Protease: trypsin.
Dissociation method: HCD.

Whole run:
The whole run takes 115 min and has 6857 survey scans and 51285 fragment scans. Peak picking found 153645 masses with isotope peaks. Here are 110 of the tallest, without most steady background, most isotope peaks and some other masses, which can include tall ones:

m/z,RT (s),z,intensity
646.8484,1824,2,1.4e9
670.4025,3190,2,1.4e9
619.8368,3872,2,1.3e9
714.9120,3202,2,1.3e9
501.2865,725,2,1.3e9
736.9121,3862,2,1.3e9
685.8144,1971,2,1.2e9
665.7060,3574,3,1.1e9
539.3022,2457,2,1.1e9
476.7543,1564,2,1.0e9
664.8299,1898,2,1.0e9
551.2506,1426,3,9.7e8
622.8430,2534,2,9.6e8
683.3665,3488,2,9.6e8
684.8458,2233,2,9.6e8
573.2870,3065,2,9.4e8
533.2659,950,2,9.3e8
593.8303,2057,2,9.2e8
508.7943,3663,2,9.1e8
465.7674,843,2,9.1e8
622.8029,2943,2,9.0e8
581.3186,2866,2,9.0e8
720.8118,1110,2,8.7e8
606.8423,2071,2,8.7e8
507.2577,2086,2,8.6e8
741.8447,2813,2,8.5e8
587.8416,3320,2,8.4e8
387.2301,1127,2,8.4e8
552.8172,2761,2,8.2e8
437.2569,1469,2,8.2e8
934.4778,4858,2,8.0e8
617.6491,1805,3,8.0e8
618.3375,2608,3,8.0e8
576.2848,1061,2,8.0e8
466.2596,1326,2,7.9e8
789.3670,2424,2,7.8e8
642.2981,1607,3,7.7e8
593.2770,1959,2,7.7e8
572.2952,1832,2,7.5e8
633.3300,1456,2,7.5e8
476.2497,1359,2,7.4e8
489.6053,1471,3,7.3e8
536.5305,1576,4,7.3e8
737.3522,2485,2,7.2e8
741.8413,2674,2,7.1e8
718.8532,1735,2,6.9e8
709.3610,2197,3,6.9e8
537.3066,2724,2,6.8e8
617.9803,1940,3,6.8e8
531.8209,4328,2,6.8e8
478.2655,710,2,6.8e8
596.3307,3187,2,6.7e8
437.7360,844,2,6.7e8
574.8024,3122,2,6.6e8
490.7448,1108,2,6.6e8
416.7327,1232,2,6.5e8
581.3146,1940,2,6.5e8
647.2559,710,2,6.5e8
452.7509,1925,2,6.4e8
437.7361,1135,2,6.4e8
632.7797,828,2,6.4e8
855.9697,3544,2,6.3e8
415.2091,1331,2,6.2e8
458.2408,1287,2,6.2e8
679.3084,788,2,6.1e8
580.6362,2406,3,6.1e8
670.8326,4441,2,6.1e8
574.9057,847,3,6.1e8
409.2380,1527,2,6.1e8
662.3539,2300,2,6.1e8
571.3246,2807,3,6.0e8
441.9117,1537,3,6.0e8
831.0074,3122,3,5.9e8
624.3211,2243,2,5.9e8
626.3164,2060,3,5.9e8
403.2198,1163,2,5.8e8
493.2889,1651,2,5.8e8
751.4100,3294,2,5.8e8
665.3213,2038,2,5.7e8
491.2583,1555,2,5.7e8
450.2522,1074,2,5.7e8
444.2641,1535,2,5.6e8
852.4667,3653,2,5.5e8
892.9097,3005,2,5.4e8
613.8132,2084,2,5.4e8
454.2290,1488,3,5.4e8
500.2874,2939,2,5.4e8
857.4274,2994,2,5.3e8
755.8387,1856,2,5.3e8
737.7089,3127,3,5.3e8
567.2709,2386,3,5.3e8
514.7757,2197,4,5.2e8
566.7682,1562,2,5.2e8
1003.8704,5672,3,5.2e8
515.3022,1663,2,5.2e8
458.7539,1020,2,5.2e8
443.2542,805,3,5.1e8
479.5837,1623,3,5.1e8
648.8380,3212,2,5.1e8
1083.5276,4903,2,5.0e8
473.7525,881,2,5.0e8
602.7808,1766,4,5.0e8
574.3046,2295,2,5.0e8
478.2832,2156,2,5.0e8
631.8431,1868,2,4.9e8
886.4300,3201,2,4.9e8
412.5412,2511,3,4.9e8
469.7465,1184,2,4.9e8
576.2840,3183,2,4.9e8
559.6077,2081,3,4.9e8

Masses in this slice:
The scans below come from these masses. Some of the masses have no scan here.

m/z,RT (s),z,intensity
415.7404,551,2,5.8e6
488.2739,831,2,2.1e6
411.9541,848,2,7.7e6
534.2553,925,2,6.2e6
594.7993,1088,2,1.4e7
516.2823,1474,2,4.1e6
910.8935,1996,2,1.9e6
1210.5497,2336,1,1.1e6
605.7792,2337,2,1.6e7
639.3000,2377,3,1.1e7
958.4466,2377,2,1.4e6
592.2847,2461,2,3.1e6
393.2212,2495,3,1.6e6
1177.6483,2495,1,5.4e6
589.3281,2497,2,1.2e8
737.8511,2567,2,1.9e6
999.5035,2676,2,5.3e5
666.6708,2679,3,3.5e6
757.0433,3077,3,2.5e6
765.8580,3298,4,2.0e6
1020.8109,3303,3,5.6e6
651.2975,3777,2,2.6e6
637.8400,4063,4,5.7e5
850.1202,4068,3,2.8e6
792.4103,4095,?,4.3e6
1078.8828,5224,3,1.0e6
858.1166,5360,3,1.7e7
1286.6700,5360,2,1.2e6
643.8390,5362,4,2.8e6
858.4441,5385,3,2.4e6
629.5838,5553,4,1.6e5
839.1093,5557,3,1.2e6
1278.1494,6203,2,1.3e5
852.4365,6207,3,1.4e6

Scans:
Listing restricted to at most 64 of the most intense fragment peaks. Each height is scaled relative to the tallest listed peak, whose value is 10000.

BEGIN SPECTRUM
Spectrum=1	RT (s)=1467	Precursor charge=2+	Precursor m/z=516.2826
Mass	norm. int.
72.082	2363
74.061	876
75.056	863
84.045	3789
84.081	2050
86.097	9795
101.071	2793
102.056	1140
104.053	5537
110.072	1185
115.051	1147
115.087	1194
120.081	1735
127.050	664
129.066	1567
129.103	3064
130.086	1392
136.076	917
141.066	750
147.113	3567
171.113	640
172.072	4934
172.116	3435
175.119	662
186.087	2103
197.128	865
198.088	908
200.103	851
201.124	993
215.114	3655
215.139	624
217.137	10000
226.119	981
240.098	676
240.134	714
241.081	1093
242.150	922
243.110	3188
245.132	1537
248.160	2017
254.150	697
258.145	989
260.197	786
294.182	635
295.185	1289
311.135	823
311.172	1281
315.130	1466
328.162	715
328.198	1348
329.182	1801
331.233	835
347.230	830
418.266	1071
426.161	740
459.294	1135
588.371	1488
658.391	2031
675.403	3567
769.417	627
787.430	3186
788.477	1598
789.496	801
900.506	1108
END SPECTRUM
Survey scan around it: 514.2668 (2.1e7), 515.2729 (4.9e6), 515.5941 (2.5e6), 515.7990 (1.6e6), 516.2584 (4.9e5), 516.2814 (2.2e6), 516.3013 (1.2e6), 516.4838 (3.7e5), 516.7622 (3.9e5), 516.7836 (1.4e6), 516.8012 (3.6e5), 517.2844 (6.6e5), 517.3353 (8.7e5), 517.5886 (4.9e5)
Peptide call: MLEAQQLAK
Confidence in the match: 99%
Fragment annotation: 147.113 y1 | 331.233 y3 | 459.294 y4 | 294.182 y5++ | 658.391 y6 | 787.430 y7 | 900.506 y8 | 245.132 b2 | 129.103 y1-H2O | 130.086 y1-NH3 | 201.124 y2-NH3 | 769.417 y7-H2O | 217.137 a2 | 328.162 int AQQ | 84.045 immonium E-H2O | 84.081 immonium K-NH3 | 86.097 immonium L/I | 101.071 immonium Q | 102.056 immonium E | 104.053 immonium M

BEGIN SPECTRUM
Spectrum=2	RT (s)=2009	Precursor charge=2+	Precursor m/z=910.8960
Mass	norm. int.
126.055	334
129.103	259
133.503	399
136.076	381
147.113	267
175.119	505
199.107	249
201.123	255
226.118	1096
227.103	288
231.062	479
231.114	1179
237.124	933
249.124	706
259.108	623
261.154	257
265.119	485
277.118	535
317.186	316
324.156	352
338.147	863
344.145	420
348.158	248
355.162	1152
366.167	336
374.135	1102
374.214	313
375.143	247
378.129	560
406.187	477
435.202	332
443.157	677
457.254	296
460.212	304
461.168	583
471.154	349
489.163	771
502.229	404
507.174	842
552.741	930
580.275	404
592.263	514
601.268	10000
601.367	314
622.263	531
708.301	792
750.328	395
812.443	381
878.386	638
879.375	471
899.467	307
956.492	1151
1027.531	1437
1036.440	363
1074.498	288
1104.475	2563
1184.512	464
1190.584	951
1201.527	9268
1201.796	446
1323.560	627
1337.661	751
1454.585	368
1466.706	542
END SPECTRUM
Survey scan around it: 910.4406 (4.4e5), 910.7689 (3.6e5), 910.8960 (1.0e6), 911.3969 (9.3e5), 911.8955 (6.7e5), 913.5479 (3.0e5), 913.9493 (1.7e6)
Peptide call: EFDDLPPEQQSEAC[+57.0215]R
Confidence in the match: 99%
Fragment annotation: 175.119 y1 | 406.187 y3 | 622.263 y5 | 750.328 y6 | 878.386 y7 | 1104.475 y9 | 552.741 y9++ | 1201.527 y10 | 601.268 y10++ | 277.118 b2 | 507.174 b4 | 1184.512 y10-NH3 | 592.263 y10-H2O++ | 259.108 b2-H2O | 374.135 b3-H2O | 489.163 b4-H2O | 249.124 a2 | 199.107 int PE-CO | 227.103 int PE | 231.062 int DD | 324.156 int PPE | 344.145 int DDL | 355.162 int PEQ | 378.129 int FDD | 580.275 int PPEQQ

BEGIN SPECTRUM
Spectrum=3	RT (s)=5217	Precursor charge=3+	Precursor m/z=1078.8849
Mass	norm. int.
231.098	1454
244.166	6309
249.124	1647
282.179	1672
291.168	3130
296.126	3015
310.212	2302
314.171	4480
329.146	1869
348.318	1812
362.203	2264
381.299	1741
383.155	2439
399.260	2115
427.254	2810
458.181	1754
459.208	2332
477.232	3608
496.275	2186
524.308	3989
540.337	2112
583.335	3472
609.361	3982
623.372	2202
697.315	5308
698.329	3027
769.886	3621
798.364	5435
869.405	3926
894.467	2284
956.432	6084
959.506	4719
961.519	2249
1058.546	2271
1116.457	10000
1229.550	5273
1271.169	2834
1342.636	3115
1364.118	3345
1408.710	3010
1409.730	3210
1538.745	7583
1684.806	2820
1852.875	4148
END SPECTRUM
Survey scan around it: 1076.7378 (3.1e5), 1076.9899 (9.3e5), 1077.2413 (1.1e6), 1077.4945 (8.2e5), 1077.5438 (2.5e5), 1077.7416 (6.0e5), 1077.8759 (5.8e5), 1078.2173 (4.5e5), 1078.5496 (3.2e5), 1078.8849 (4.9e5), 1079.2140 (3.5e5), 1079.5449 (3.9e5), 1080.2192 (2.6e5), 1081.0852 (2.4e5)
Peptide call: VVDILSIVDNEVSPSEPVLLC[+57.0215]SATGYDASGK
Confidence in the match: 90%
Fragment annotation: 291.168 y3 | 362.203 y4 | 477.232 y5 | 697.315 y7 | 798.364 y8 | 869.405 y9 | 956.432 y10 | 1116.457 y11 | 1229.550 y12 | 1342.636 y13 | 1538.745 y15 | 769.886 y15++ | 314.171 b3 | 427.254 b4 | 540.337 b5 | 609.361 b6-H2O | 399.260 a4 | 310.212 int PVL | 329.146 int VDN

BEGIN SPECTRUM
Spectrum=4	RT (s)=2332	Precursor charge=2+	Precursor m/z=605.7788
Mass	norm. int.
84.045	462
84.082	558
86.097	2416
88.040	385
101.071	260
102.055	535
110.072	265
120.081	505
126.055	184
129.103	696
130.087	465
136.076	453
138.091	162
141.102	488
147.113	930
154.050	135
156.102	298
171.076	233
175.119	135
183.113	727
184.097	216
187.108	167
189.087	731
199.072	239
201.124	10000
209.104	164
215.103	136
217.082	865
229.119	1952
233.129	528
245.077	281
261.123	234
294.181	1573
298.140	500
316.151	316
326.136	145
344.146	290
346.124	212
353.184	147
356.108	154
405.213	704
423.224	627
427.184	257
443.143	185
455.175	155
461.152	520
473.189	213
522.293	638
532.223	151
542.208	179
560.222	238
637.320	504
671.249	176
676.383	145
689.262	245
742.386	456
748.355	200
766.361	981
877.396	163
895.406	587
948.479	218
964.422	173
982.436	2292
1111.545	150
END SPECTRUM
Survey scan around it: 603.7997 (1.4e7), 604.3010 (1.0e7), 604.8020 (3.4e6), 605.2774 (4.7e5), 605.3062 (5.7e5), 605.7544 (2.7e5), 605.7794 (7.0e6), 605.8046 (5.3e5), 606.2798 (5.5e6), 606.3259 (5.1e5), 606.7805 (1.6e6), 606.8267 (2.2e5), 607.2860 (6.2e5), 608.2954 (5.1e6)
Peptide call: DLSEEDVEFK
Confidence in the match: 99%
Fragment annotation: 147.113 y1 | 294.181 y2 | 423.224 y3 | 522.293 y4 | 637.320 y5 | 766.361 y6 | 895.406 y7 | 982.436 y8 | 229.119 b2 | 316.151 b3 | 689.262 b6 | 129.103 y1-H2O | 130.087 y1-NH3 | 405.213 y3-H2O | 748.355 y6-H2O | 877.396 y7-H2O | 964.422 y8-H2O | 298.140 b3-H2O | 427.184 b4-H2O | 671.249 b6-H2O | 88.040 a1 | 201.124 a2 | 187.108 int DV-CO | 189.087 int SE-CO | 199.072 int SE-H2O | 215.103 int DV | 217.082 int SE | 245.077 int ED | 326.136 int EDV-H2O | 344.146 int EDV | 346.124 int SEE | 461.152 int SEED | 473.189 int EEDV | 84.045 immonium E-H2O | 84.082 immonium K-NH3 | 86.097 immonium L/I | 102.055 immonium E | 120.081 immonium F

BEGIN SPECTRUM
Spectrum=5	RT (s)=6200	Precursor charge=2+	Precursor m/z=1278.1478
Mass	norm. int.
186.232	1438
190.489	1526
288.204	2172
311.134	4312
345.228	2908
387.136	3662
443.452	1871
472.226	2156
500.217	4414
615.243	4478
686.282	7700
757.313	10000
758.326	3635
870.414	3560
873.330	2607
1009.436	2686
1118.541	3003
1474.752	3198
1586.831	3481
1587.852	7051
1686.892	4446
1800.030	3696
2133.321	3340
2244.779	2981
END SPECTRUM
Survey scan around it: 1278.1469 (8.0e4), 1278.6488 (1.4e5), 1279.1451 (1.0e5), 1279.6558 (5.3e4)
Peptide call: [-17.0265]-QSGMIDAALVLNQLTC[+57.0215]NGVLEGIR
Confidence in the match: 90%
Fragment annotation: 288.204 y2 | 345.228 y3 | 1118.541 y10 | 1586.831 y14 | 387.136 b4 | 500.217 b5 | 615.243 b6 | 686.282 b7 | 757.313 b8 | 870.414 b9 | 472.226 a5

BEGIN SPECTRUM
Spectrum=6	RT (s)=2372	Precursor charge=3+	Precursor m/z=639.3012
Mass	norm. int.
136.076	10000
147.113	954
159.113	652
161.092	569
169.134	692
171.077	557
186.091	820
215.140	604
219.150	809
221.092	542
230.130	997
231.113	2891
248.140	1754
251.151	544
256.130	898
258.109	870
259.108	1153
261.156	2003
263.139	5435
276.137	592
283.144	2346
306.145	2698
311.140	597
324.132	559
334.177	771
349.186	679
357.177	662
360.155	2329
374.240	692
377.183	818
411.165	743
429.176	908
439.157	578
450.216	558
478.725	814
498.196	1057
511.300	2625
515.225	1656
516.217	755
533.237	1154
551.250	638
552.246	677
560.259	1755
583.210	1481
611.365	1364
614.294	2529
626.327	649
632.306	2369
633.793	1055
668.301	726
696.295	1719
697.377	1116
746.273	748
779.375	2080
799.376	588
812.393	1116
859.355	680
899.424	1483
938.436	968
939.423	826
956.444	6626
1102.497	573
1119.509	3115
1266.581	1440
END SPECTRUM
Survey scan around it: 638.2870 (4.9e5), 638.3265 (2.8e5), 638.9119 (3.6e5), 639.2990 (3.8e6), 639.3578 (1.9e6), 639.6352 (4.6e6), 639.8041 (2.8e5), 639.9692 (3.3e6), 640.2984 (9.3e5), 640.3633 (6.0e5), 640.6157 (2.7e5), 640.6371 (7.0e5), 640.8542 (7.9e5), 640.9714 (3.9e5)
Peptide call: QFTSSVFYGSDADHINK
Confidence in the match: 99%
Fragment annotation: 147.113 y1 | 261.156 y2 | 374.240 y3 | 511.300 y4 | 626.327 y5 | 349.186 y6++ | 812.393 y7 | 899.424 y8 | 450.216 y8++ | 956.444 y9 | 478.725 y9++ | 1119.509 y10 | 560.259 y10++ | 1266.581 y11 | 633.793 y11++ | 276.137 b2 | 377.183 b3 | 551.250 b5 | 938.436 y9-H2O | 939.423 y9-NH3 | 259.108 b2-NH3 | 360.155 b3-NH3 | 533.237 b5-H2O | 632.306 b6-H2O | 779.375 b7-H2O | 248.140 a2 | 221.092 int YG | 251.151 int HI | 283.144 int FY-CO | 311.140 int FY | 324.132 int ADH | 334.177 int SVF | 439.157 int DADH | 136.076 immonium Y

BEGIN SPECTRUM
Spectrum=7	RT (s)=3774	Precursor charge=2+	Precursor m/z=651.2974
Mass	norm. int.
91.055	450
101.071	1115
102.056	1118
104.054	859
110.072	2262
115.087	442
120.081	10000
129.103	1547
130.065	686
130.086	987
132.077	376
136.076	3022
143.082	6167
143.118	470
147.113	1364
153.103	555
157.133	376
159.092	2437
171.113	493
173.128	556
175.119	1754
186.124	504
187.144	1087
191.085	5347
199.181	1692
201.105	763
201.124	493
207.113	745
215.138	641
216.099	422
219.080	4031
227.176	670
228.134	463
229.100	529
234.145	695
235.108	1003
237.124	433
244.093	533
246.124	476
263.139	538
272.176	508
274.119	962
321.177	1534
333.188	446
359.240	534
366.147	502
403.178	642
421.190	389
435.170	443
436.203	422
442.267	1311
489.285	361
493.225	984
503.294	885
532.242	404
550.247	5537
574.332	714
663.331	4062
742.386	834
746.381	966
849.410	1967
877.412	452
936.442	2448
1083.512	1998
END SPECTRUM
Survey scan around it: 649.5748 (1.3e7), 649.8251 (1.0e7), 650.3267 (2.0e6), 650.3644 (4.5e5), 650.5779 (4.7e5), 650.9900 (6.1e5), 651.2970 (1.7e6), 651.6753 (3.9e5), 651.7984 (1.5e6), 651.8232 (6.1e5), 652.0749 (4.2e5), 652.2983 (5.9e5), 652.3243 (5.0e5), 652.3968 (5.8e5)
Peptide call: SMFSWLGGDSSK
Confidence in the match: 99%
Fragment annotation: 147.113 y1 | 234.145 y2 | 321.177 y3 | 436.203 y4 | 493.225 y5 | 550.247 y6 | 663.331 y7 | 849.410 y8 | 936.442 y9 | 1083.512 y10 | 219.080 b2 | 366.147 b3 | 129.103 y1-H2O | 130.086 y1-NH3 | 435.170 b4-H2O | 191.085 a2 | 143.118 int LG-CO | 171.113 int LG | 207.113 int FS-CO | 228.134 int LGG | 235.108 int FS | 246.124 int SW-CO | 274.119 int SW | 403.178 int FSW-H2O | 421.190 int FSW | 104.054 immonium M | 120.081 immonium F | 159.092 immonium W

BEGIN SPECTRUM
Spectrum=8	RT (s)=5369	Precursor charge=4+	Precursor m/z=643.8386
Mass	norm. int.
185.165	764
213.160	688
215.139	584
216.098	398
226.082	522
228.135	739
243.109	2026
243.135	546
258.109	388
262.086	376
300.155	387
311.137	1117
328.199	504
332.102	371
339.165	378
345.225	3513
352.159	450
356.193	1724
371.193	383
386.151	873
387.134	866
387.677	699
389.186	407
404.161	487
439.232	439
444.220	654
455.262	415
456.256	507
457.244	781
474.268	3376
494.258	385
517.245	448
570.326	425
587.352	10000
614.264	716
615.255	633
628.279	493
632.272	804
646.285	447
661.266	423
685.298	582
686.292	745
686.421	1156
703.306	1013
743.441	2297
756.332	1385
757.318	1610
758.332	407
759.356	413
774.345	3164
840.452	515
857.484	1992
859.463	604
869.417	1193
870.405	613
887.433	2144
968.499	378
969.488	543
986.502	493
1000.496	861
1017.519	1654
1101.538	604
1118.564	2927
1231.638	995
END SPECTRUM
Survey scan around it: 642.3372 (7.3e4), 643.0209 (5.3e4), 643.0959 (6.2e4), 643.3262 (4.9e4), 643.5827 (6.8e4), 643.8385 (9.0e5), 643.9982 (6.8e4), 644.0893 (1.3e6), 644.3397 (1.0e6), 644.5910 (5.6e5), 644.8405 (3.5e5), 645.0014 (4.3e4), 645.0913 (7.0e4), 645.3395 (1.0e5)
Against scan 5, the neutral mass is about 17.04 Da heavier. The peaks in common include scan 5's y3 and y10. Shifted by that mass: that scan's b6 to 632.272, b8 to 774.345.
Peptide call: QSGMIDAALVLNQLTC[+57.0215]NGVLEGIR
Confidence in the match: 99%
Fragment annotation: 345.225 y3 | 474.268 y4 | 587.352 y5 | 686.421 y6 | 743.441 y7 | 857.484 y8 | 1017.519 y9 | 1118.564 y10 | 1231.638 y11 | 216.098 b2 | 404.161 b4 | 517.245 b5 | 632.272 b6 | 703.306 b7 | 774.345 b8 | 887.433 b9 | 986.502 b10 | 328.199 y3-NH3 | 456.256 y4-H2O | 457.244 y4-NH3 | 570.326 y5-NH3 | 840.452 y8-NH3 | 1000.496 y9-NH3 | 1101.538 y10-NH3 | 386.151 b4-H2O | 387.134 b4-NH3 | 614.264 b6-H2O | 685.298 b7-H2O | 756.332 b8-H2O | 757.318 b8-NH3 | 869.417 b9-H2O | 870.405 b9-NH3 | 968.499 b10-H2O | 185.165 int LV-CO | 213.160 int LV | 215.139 int LT | 228.135 int LN | 243.109 int NQ | 243.135 int LE | 258.109 int DAA | 262.086 int TC[+57.0215] | 300.155 int IDA | 332.102 int C[+57.0215]NG | 356.193 int LNQ | 371.193 int IDAA | 389.186 int SGMI | 455.262 int VLNQ

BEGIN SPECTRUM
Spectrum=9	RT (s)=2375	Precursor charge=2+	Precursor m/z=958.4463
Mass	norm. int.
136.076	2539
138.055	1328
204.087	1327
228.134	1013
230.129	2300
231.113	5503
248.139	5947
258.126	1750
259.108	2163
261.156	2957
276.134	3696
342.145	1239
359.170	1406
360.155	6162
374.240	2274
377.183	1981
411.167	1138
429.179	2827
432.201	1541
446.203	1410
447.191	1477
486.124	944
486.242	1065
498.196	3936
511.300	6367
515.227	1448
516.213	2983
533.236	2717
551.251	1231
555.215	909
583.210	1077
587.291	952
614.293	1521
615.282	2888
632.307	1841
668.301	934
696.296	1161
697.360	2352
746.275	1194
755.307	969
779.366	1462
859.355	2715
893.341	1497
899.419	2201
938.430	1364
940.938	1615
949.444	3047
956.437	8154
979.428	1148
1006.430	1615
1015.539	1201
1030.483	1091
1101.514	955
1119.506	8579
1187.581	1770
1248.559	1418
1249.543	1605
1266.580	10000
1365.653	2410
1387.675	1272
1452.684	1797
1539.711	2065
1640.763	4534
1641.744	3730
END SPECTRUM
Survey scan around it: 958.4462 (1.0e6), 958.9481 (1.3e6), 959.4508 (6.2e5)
Same neutral mass as scan 6, in a different charge state and at about the same time. The peaks in common include scan 6's b5, y2, y3, y4, y8, y9, y10 and y11.
Peptide call: QFTSSVFYGSDADHINK
Confidence in the match: 99%
Fragment annotation: 261.156 y2 | 374.240 y3 | 511.300 y4 | 697.360 y6 | 899.419 y8 | 956.437 y9 | 1119.506 y10 | 1266.580 y11 | 1365.653 y12 | 1452.684 y13 | 1539.711 y14 | 1640.763 y15 | 276.134 b2 | 377.183 b3 | 551.251 b5 | 938.430 y9-H2O | 1101.514 y10-H2O | 1248.559 y11-H2O | 1249.543 y11-NH3 | 258.126 b2-H2O | 259.108 b2-NH3 | 359.170 b3-H2O | 360.155 b3-NH3 | 446.203 b4-H2O | 447.191 b4-NH3 | 533.236 b5-H2O | 632.307 b6-H2O | 779.366 b7-H2O | 248.139 a2 | 949.444 prec-H2O++ | 228.134 int IN | 136.076 immonium Y

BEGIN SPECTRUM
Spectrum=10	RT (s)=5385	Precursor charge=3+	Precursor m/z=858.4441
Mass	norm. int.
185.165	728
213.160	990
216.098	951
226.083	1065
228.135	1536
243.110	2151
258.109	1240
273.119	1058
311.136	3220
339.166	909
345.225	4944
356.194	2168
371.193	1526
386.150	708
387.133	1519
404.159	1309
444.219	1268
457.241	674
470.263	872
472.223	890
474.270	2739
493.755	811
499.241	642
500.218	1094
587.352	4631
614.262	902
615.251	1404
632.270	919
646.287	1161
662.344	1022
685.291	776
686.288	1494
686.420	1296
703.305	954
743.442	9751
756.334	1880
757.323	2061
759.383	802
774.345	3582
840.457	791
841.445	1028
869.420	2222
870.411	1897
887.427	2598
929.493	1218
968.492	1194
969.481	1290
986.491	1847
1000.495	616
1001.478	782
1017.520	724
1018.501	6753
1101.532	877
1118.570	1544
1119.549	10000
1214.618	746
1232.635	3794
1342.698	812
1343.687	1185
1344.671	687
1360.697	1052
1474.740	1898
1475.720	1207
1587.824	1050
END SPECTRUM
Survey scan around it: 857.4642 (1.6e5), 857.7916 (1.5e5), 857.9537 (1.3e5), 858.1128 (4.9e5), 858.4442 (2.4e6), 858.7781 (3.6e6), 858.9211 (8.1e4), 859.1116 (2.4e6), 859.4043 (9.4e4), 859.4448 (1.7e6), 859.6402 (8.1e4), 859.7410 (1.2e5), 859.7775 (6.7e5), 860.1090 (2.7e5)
Against scan 8, the neutral mass is about 0.99 Da heavier. Shared peaks include scan 8's b8, b9, b10, y3, y4, y5, y6 and y7. Shifted by that mass: that scan's y9 to 1018.501, y10 to 1119.549, y11 to 1232.635.
Peptide call: QSGMIDAALVLNQLTC[+57.0215]N[+0.9840]GVLEGIR
Confidence in the match: 99%
Fragment annotation: 345.225 y3 | 474.270 y4 | 587.352 y5 | 686.420 y6 | 743.442 y7 | 1018.501 y9 | 1119.549 y10 | 1232.635 y11 | 1360.697 y12 | 1474.740 y13 | 1587.824 y14 | 216.098 b2 | 273.119 b3 | 404.159 b4 | 632.270 b6 | 703.305 b7 | 774.345 b8 | 887.427 b9 | 986.491 b10 | 457.241 y4-NH3 | 840.457 y8-H2O | 841.445 y8-NH3 | 1000.495 y9-H2O | 1001.478 y9-NH3 | 1101.532 y10-H2O | 1214.618 y11-H2O | 1342.698 y12-H2O | 386.150 b4-H2O | 387.133 b4-NH3 | 499.241 b5-H2O | 500.218 b5-NH3 | 614.262 b6-H2O | 615.251 b6-NH3 | 685.291 b7-H2O | 686.288 b7-NH3 | 756.334 b8-H2O | 757.323 b8-NH3 | 869.420 b9-H2O | 870.411 b9-NH3 | 968.492 b10-H2O | 969.481 b10-NH3 | 185.165 int LV-CO | 213.160 int LV | 228.135 int LN | 243.110 int NQ | 258.109 int DAA | 356.194 int LNQ | 371.193 int IDAA

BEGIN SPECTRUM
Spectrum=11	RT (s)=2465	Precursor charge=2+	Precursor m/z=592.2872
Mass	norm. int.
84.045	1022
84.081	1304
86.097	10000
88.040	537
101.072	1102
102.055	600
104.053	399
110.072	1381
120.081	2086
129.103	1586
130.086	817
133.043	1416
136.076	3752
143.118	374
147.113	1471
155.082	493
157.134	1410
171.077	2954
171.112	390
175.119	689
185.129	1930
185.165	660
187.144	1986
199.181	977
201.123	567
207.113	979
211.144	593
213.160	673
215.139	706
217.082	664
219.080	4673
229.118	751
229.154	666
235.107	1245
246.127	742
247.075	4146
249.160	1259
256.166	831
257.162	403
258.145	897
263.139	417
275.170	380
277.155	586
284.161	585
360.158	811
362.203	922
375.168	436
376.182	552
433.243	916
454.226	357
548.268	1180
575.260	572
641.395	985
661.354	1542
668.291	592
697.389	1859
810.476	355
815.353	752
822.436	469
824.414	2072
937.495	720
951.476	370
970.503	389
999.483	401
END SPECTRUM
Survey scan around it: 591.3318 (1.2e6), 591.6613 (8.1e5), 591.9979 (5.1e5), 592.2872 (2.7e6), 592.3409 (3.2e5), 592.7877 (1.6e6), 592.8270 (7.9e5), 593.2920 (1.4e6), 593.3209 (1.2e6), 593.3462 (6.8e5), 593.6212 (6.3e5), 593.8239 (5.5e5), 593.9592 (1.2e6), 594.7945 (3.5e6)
Peptide call: DMLYLDASQK
Confidence in the match: 99%
Fragment annotation: 147.113 y1 | 275.170 y2 | 362.203 y3 | 433.243 y4 | 548.268 y5 | 661.354 y6 | 824.414 y7 | 937.495 y8 | 247.075 b2 | 360.158 b3 | 129.103 y1-H2O | 130.086 y1-NH3 | 257.162 y2-H2O | 258.145 y2-NH3 | 88.040 a1 | 219.080 a2 | 201.123 int LD-CO | 229.118 int LD | 249.160 int LY-CO | 277.155 int LY | 84.045 immonium Q-NH3 | 84.081 immonium K-NH3 | 86.097 immonium L/I | 101.072 immonium Q | 104.053 immonium M | 136.076 immonium Y

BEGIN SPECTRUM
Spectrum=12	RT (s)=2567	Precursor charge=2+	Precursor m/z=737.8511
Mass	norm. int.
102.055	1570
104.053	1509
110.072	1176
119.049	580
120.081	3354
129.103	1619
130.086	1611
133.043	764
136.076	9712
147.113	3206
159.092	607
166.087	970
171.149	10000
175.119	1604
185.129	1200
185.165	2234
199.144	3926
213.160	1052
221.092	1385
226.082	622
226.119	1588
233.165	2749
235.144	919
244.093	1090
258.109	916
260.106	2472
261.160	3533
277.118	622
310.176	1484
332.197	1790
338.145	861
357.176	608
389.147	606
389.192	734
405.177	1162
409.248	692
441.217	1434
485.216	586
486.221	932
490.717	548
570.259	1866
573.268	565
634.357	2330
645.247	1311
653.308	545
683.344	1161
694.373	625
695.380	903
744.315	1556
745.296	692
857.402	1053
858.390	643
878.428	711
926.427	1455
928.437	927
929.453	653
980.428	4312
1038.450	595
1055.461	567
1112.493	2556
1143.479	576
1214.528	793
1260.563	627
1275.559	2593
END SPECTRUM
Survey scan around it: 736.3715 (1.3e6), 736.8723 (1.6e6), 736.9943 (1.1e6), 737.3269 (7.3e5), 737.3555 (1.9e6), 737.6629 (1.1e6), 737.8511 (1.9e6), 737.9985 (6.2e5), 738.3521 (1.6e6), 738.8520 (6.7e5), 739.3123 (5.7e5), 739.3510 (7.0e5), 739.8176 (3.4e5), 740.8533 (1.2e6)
Peptide call: VVYGENEIEMYK selected as M+1
Confidence in the match: 90%
Fragment annotation: 147.113 y1 | 310.176 y2 | 441.217 y3 | 570.259 y4 | 683.344 y5 | 926.427 y7 | 1112.493 y9 | 1275.559 y10 | 199.144 b2 | 129.103 y1-H2O | 130.086 y1-NH3 | 1038.450 y8-NH3 | 171.149 a2 | 221.092 int YG | 226.082 int EN-H2O | 244.093 int EN | 357.176 int NEI | 486.221 int ENEI | 102.055 immonium E | 104.053 immonium M | 136.076 immonium Y
Looks chimeric with: EAHFC[+57.0215]VLAENC[+57.0215]DEPQYVK [z=3] - 338.145 b3 | 485.216 b4 | 634.357 y5 | 645.247 b5 | 744.315 b6 | 857.402 b7 | 878.428 y7 | 928.437 b8

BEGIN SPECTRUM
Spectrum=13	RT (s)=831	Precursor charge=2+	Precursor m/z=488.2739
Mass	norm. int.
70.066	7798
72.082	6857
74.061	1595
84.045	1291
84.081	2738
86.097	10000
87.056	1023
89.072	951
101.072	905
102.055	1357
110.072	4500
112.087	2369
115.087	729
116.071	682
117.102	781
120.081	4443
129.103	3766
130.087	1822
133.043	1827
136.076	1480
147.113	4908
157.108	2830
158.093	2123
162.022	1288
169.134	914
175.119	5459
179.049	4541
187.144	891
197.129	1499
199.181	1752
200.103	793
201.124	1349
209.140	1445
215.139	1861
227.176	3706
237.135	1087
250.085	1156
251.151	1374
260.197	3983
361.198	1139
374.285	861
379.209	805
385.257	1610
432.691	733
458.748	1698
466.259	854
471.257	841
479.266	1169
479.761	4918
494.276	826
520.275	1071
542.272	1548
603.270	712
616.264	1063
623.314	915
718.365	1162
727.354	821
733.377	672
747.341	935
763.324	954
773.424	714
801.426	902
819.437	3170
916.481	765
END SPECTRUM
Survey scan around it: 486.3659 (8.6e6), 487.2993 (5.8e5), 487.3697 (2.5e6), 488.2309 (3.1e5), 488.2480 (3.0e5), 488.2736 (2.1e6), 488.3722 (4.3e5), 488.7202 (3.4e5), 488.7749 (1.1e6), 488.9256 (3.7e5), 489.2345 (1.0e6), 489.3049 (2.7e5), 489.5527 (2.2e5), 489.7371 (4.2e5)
Peptide call: RPVEFTAR
Confidence in the match: 70%
Close rivals: anything else, 30%
Fragment annotation: 175.119 y1 | 494.276 y4 | 623.314 y5 | 819.437 y7 | 801.426 b7 | 157.108 y1-H2O | 158.093 y1-NH3 | 237.135 b2-NH3 | 479.266 prec-H2O++ | 479.761 prec-NH3++ | 70.066 immonium P | 72.082 immonium V | 74.061 immonium T | 84.045 immonium E-H2O | 102.055 immonium E | 112.087 immonium R-NH3 | 120.081 immonium F

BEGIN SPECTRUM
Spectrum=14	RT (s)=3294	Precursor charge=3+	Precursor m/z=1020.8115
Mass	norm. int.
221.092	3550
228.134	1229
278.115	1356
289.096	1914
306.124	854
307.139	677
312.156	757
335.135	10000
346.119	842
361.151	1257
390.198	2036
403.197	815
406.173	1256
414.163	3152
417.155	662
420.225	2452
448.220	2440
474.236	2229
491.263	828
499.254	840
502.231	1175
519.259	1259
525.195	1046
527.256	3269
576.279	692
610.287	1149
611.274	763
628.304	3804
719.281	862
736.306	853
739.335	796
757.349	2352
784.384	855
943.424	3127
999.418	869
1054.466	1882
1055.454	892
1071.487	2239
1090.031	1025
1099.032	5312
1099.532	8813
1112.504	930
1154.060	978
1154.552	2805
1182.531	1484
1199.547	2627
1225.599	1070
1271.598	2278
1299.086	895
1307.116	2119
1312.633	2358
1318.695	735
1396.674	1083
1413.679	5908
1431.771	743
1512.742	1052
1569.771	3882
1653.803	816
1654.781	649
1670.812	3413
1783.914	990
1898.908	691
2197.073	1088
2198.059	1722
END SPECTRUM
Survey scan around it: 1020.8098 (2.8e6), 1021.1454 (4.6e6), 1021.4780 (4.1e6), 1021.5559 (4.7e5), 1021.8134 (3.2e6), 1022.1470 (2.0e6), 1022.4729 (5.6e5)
Peptide call: GYNIAGC[+57.0215]QPSNDLTGVTLQQWETHNEK
Confidence in the match: 99%
Fragment annotation: 390.198 y3 | 527.256 y4 | 628.304 y5 | 757.349 y6 | 943.424 y7 | 1071.487 y8 | 1199.547 y9 | 1312.633 y10 | 1413.679 y11 | 1512.742 y12 | 1569.771 y13 | 1670.812 y14 | 1783.914 y15 | 1898.908 y16 | 2197.073 y19 | 1099.032 y19++ | 1271.598 y22++ | 1307.116 y23++ | 221.092 b2 | 335.135 b3 | 448.220 b4 | 519.259 b5 | 576.279 b6 | 736.306 b7 | 610.287 y5-H2O | 611.274 y5-NH3 | 739.335 y6-H2O | 1054.466 y8-NH3 | 1182.531 y9-NH3 | 1396.674 y11-NH3 | 1653.803 y14-NH3 | 1090.031 y19-H2O++ | 1154.060 y20-H2O++ | 1154.552 y20-NH3++ | 502.231 b5-NH3 | 719.281 b7-NH3 | 307.139 a3 | 420.225 a4 | 491.263 a5 | 228.134 int NI | 278.115 int YN | 289.096 int C[+57.0215]Q | 346.119 int GC[+57.0215]Q | 414.163 int PSND | 417.155 int AGC[+57.0215]Q | 1099.532 y19++ iso1 | 2198.059 y19 iso1

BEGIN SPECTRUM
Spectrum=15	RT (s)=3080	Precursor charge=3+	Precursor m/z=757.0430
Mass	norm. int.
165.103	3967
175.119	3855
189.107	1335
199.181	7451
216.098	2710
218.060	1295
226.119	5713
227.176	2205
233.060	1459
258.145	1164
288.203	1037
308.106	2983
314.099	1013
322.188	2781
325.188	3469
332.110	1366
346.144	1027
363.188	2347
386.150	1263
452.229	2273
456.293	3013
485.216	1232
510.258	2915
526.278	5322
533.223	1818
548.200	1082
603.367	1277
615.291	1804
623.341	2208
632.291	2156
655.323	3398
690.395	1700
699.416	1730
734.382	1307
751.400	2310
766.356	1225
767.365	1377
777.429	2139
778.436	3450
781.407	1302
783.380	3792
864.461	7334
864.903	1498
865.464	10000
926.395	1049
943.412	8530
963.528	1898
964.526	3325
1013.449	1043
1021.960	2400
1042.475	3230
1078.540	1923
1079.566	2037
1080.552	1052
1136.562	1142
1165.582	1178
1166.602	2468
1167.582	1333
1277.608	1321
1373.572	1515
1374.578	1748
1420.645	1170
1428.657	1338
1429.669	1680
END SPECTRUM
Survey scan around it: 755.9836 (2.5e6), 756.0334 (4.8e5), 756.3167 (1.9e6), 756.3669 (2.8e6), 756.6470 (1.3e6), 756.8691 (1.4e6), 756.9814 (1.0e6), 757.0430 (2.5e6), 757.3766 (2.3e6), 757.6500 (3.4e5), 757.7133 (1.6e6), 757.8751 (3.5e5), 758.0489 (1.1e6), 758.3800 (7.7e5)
Peptide call: ILSQVHYYEDGNVQLFSEK
Confidence in the match: 99%
Fragment annotation: 363.188 y3 | 510.258 y4 | 623.341 y5 | 751.400 y6 | 1136.562 y10 | 1428.657 y12 | 864.903 y14++ | 227.176 b2 | 258.145 y2-H2O | 199.181 a2 | 452.229 int SQVH | 1429.669 y12 iso1

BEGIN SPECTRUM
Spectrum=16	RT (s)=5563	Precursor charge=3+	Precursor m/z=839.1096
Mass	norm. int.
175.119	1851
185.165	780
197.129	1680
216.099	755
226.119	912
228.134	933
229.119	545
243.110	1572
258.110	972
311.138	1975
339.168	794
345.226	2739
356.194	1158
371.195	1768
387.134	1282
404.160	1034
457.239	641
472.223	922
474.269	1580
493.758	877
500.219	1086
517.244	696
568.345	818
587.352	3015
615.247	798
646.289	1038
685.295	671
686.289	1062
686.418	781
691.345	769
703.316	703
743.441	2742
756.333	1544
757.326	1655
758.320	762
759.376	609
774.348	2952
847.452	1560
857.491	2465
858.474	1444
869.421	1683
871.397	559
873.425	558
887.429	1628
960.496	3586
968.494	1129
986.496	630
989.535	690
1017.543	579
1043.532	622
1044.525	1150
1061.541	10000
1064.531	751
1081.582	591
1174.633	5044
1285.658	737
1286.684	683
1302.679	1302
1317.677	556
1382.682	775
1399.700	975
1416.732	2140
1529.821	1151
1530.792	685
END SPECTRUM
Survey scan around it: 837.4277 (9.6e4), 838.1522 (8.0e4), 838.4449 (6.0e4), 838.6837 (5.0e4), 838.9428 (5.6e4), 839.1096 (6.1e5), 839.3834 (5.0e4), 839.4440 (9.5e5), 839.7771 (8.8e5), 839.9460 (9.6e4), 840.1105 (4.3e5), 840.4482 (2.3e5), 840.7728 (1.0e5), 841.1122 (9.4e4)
Compared with scan 8, this peptide measures about 57.02 Da lighter. Recurring here: that scan's b9, b10, y3, y4, y5, y6, y7 and y8. Moved by the same mass: scan 8's y9 to 960.496, y10 to 1061.541, y11 to 1174.633.
Peptide call: QSGMIDAALVLNQLTCNGVLEGIR
Confidence in the match: 99%
Fragment annotation: 175.119 y1 | 345.226 y3 | 474.269 y4 | 587.352 y5 | 686.418 y6 | 743.441 y7 | 857.491 y8 | 960.496 y9 | 1061.541 y10 | 1174.633 y11 | 1302.679 y12 | 1416.732 y13 | 1529.821 y14 | 216.099 b2 | 404.160 b4 | 517.244 b5 | 703.316 b7 | 774.348 b8 | 887.429 b9 | 986.496 b10 | 457.239 y4-NH3 | 1043.532 y10-H2O | 1044.525 y10-NH3 | 1285.658 y12-NH3 | 1399.700 y13-NH3 | 387.134 b4-NH3 | 500.219 b5-NH3 | 615.247 b6-NH3 | 685.295 b7-H2O | 686.289 b7-NH3 | 756.333 b8-H2O | 757.326 b8-NH3 | 869.421 b9-H2O | 968.494 b10-H2O | 1081.582 b11-H2O | 228.134 int LN | 229.119 int ID | 243.110 int NQ | 258.110 int DAA | 356.194 int LNQ | 371.195 int IDAA

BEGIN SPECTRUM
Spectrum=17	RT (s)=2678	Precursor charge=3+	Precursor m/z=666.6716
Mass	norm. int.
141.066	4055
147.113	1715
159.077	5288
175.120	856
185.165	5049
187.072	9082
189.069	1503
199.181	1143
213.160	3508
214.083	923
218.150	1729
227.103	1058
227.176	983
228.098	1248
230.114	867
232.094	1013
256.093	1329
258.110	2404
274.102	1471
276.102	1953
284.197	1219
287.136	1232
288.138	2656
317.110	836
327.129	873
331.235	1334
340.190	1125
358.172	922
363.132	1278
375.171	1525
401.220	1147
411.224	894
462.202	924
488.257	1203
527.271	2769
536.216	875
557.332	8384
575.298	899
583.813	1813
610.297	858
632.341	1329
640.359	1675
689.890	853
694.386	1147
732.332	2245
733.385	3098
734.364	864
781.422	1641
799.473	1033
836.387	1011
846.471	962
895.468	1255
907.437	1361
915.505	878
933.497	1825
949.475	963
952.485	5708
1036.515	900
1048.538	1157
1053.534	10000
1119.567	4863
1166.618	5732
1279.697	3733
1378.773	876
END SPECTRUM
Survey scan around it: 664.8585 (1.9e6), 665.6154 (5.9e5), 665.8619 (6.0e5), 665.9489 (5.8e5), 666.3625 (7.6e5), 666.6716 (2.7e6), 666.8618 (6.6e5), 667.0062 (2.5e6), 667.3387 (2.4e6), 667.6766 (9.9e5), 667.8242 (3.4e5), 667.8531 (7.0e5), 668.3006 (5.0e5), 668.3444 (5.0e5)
Peptide call: ADASSGMVLLTGNSHPELAK
Confidence in the match: 99%
Fragment annotation: 147.113 y1 | 218.150 y2 | 331.235 y3 | 557.332 y5 | 694.386 y6 | 781.422 y7 | 895.468 y8 | 952.485 y9 | 1053.534 y10 | 527.271 y10++ | 1166.618 y11 | 583.813 y11++ | 1279.697 y12 | 640.359 y12++ | 1378.773 y13 | 689.890 y13++ | 187.072 b2 | 258.110 b3 | 1036.515 y10-NH3 | 575.298 y11-NH3++ | 327.129 b4-H2O | 159.077 a2 | 230.114 a3 | 185.165 int VL-CO | 189.069 int GM | 199.181 int LL-CO | 213.160 int VL | 214.083 int SSG-H2O | 227.103 int PE | 227.176 int LL | 232.094 int SSG | 256.093 int DAS-H2O | 274.102 int DAS | 276.102 int SGM | 288.138 int GMV | 340.190 int PEL | 363.132 int SSGM | 375.171 int SGMV | 401.220 int GMVL | 411.224 int PELA

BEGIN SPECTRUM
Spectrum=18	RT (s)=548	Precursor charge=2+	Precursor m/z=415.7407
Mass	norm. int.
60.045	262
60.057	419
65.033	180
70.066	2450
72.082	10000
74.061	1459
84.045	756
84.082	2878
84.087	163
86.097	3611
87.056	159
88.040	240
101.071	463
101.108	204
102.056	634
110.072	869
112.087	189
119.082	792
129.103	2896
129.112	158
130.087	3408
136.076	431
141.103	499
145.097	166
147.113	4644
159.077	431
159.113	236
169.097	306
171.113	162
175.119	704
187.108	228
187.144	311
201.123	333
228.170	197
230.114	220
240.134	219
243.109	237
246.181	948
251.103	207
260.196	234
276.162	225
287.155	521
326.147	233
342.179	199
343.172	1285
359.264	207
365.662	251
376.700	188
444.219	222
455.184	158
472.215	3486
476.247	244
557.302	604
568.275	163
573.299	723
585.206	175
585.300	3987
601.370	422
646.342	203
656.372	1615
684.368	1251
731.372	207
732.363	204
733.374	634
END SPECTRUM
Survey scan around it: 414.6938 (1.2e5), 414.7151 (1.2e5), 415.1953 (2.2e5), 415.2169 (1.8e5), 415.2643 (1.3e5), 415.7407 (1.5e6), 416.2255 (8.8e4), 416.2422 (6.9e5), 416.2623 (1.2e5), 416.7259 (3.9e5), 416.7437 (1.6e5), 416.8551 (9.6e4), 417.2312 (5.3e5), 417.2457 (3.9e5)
Peptide call: RADELVK
Confidence in the match: 95%
Fragment annotation: 147.113 y1 | 246.181 y2 | 359.264 y3 | 343.172 b3 | 472.215 b4 | 585.300 b5 | 684.368 b6 | 129.103 y1-H2O | 130.087 y1-NH3 | 228.170 y2-H2O | 326.147 b3-NH3 | 455.184 b4-NH3 | 568.275 b5-NH3 | 129.112 a1 | 444.219 a4 | 557.302 a5 | 656.372 a6 | 72.082 immonium V | 84.045 immonium E-H2O | 84.082 immonium K-NH3 | 86.097 immonium L/I | 88.040 immonium D | 101.108 immonium K | 102.056 immonium E | 112.087 immonium R-NH3

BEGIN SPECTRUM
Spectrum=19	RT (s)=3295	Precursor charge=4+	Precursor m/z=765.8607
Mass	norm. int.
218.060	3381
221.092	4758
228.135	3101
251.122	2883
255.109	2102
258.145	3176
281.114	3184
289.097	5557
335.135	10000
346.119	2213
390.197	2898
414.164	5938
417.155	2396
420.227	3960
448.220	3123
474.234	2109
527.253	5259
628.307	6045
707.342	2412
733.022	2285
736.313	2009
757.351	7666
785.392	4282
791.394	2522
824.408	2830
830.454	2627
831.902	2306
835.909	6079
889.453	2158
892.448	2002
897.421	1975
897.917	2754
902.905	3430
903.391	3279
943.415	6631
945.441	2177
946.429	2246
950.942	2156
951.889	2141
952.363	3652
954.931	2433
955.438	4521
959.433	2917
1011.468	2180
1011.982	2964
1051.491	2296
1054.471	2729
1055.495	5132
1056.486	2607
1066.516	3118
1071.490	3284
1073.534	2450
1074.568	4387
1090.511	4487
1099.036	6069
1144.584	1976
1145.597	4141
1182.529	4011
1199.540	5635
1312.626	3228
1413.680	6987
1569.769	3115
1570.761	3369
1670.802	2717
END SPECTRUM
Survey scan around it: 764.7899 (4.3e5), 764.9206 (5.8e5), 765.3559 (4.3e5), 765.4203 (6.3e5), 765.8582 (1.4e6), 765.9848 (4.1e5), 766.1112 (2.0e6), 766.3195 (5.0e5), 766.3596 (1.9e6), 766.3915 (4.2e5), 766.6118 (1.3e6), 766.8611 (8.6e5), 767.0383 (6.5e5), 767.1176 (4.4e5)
Same neutral mass as scan 14, at another charge and at about the same time. Shared peaks include scan 14's y7, y8, y9, y10, y11, y13, y14 and y19++.
Peptide call: GYNIAGC[+57.0215]QPSNDLTGVTLQQWETHNEK
Confidence in the match: 99%
Fragment annotation: 390.197 y3 | 527.253 y4 | 628.307 y5 | 757.351 y6 | 943.415 y7 | 1071.490 y8 | 1199.540 y9 | 1312.626 y10 | 1413.680 y11 | 707.342 y11++ | 1569.769 y13 | 785.392 y13++ | 1670.802 y14 | 835.909 y14++ | 892.448 y15++ | 1099.036 y19++ | 733.022 y19+++ | 221.092 b2 | 335.135 b3 | 448.220 b4 | 736.313 b7 | 258.145 y2-H2O | 1054.471 y8-NH3 | 1182.529 y9-NH3 | 1090.511 y19-NH3++ | 420.227 a4 | 218.060 int GC[+57.0215] | 228.135 int NI | 289.097 int C[+57.0215]Q | 346.119 int GC[+57.0215]Q | 414.164 int PSND | 417.155 int AGC[+57.0215]Q | 1570.761 y13 iso1

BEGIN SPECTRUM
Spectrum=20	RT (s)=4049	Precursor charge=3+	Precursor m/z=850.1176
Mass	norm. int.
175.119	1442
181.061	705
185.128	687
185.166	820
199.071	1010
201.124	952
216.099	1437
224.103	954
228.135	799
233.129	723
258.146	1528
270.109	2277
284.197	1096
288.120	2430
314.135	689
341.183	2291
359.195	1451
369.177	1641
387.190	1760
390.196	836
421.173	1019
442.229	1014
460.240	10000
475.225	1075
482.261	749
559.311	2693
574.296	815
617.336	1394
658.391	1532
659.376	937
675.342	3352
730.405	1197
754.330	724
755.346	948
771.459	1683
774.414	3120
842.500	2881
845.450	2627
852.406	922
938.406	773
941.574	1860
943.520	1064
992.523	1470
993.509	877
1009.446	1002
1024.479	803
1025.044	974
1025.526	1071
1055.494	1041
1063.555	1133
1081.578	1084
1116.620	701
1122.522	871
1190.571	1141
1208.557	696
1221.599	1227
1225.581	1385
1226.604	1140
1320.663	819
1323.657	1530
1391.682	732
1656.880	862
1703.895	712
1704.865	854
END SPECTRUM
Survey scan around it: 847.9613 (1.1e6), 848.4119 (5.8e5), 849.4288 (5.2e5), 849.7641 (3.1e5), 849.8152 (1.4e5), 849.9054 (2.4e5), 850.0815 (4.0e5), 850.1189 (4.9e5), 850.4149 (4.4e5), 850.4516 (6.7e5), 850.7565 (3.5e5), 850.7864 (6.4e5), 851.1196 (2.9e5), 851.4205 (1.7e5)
Peptide call: ESAVIASPHPDFGEAVVAIVVPSEK
Confidence in the match: 90%
Fragment annotation: 460.240 y4 | 559.311 y5 | 771.459 y7 | 842.500 y8 | 941.574 y9 | 1656.880 y16 | 1025.044 y20++ | 1081.578 y21++ | 288.120 b3 | 387.190 b4 | 258.146 y2-H2O | 442.229 y4-H2O | 199.071 b2-H2O | 270.109 b3-H2O | 369.177 b4-H2O | 482.261 b5-H2O | 359.195 a4 | 284.197 int AVI | 314.135 int PSE

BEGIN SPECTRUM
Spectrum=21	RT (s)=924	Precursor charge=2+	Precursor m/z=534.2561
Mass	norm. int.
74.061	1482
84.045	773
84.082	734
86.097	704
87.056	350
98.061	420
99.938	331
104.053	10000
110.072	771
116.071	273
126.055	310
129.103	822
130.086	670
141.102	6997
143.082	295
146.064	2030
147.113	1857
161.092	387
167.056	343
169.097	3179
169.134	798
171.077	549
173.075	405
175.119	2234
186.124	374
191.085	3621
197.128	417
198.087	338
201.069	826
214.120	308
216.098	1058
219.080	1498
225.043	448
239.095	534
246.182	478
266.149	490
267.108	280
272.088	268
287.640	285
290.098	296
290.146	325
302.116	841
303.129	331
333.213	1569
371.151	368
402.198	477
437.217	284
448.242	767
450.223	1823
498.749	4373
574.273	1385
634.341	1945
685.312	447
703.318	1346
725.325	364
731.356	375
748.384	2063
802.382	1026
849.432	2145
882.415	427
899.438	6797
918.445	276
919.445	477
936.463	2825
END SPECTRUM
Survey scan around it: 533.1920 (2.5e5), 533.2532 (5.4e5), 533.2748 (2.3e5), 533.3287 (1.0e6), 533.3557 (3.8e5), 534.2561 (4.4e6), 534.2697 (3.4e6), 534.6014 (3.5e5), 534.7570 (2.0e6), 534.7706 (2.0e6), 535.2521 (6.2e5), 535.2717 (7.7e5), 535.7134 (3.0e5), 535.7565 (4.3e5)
Peptide call: MSTNVSDSVK
Confidence in the match: 99%
Fragment annotation: 147.113 y1 | 246.182 y2 | 333.213 y3 | 448.242 y4 | 634.341 y6 | 748.384 y7 | 849.432 y8 | 936.463 y9 | 219.080 b2 | 129.103 y1-H2O | 130.086 y1-NH3 | 731.356 y7-NH3 | 918.445 y9-H2O | 919.445 y9-NH3 | 201.069 b2-H2O | 302.116 b3-H2O | 191.085 a2 | 272.088 int SDS-H2O | 290.098 int SDS | 303.129 int STN | 402.198 int STNV | 74.061 immonium T | 84.082 immonium K-NH3 | 87.056 immonium N | 104.053 immonium M
Looks chimeric with: APPVEHFDR [z=2] - 169.097 b2 | 175.119 y1 | 266.149 b3 | 290.146 y2 | 437.217 y3 | 574.273 y4 | 703.318 y5 | 802.382 y6 | 899.438 y7

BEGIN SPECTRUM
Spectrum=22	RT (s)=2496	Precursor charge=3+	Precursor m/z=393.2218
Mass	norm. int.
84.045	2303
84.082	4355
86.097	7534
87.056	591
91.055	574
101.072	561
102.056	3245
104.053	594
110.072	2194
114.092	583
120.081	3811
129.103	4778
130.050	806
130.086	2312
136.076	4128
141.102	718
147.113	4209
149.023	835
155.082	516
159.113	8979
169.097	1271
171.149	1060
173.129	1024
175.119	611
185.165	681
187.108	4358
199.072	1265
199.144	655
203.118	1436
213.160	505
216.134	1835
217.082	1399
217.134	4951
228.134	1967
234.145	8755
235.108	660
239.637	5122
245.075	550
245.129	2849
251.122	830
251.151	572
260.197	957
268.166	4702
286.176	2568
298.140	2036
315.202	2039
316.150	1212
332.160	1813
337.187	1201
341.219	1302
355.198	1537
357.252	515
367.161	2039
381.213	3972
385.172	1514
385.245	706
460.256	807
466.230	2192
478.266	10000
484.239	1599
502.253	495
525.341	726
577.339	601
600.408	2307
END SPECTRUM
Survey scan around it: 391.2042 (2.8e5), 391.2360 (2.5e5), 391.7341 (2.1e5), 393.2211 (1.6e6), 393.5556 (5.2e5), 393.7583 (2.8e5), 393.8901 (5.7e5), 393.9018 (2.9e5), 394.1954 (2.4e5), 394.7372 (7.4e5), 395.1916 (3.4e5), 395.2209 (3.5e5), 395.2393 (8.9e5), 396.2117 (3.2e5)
Peptide call: VSVVSEVPFSK
Confidence in the match: 99%
Fragment annotation: 147.113 y1 | 234.145 y2 | 381.213 y3 | 478.266 y4 | 239.637 y4++ | 577.339 y5 | 187.108 b2 | 286.176 b3 | 385.245 b4 | 129.103 y1-H2O | 130.086 y1-NH3 | 216.134 y2-H2O | 460.256 y4-H2O | 169.097 b2-H2O | 268.166 b3-H2O | 159.113 a2 | 357.252 a4 | 171.149 int VV-CO | 199.072 int SE-H2O | 199.144 int VV | 217.082 int SE | 217.134 int PF-CO | 235.108 int FS | 245.129 int PF | 298.140 int VSE-H2O | 316.150 int VSE | 332.160 int PFS | 84.045 immonium E-H2O | 84.082 immonium K-NH3 | 102.056 immonium E | 120.081 immonium F

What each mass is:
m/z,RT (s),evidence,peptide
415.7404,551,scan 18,RADELVK
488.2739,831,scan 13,RPVEFTAR (uncertain)
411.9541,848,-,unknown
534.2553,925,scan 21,MSTNVSDSVK
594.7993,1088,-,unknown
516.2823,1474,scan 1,MLEAQQLAK
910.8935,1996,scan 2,EFDDLPPEQQSEAC[+57.0215]R
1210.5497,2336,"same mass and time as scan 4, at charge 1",DLSEEDVEFK
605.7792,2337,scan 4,DLSEEDVEFK
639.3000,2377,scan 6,QFTSSVFYGSDADHINK
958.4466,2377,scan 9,QFTSSVFYGSDADHINK
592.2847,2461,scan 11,DMLYLDASQK
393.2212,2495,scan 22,VSVVSEVPFSK
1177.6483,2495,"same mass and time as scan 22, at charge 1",VSVVSEVPFSK
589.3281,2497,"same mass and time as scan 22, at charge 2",VSVVSEVPFSK
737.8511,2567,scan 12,VVYGENEIEMYK selected as M+1
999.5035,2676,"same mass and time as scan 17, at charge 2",ADASSGMVLLTGNSHPELAK
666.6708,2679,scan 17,ADASSGMVLLTGNSHPELAK
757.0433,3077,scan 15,ILSQVHYYEDGNVQLFSEK
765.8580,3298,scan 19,GYNIAGC[+57.0215]QPSNDLTGVTLQQWETHNEK
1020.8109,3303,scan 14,GYNIAGC[+57.0215]QPSNDLTGVTLQQWETHNEK
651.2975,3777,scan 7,SMFSWLGGDSSK
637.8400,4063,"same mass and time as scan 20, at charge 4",ESAVIASPHPDFGEAVVAIVVPSEK
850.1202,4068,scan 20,ESAVIASPHPDFGEAVVAIVVPSEK
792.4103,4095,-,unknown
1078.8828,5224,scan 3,VVDILSIVDNEVSPSEPVLLC[+57.0215]SATGYDASGK
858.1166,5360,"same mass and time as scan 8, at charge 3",QSGMIDAALVLNQLTC[+57.0215]NGVLEGIR
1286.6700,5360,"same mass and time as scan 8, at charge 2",QSGMIDAALVLNQLTC[+57.0215]NGVLEGIR
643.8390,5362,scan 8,QSGMIDAALVLNQLTC[+57.0215]NGVLEGIR
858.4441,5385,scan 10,QSGMIDAALVLNQLTC[+57.0215]N[+0.9840]GVLEGIR
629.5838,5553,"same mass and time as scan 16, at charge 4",QSGMIDAALVLNQLTCNGVLEGIR
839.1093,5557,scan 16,QSGMIDAALVLNQLTCNGVLEGIR
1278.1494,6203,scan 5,[-17.0265]-QSGMIDAALVLNQLTC[+57.0215]NGVLEGIR
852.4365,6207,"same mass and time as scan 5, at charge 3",[-17.0265]-QSGMIDAALVLNQLTC[+57.0215]NGVLEGIR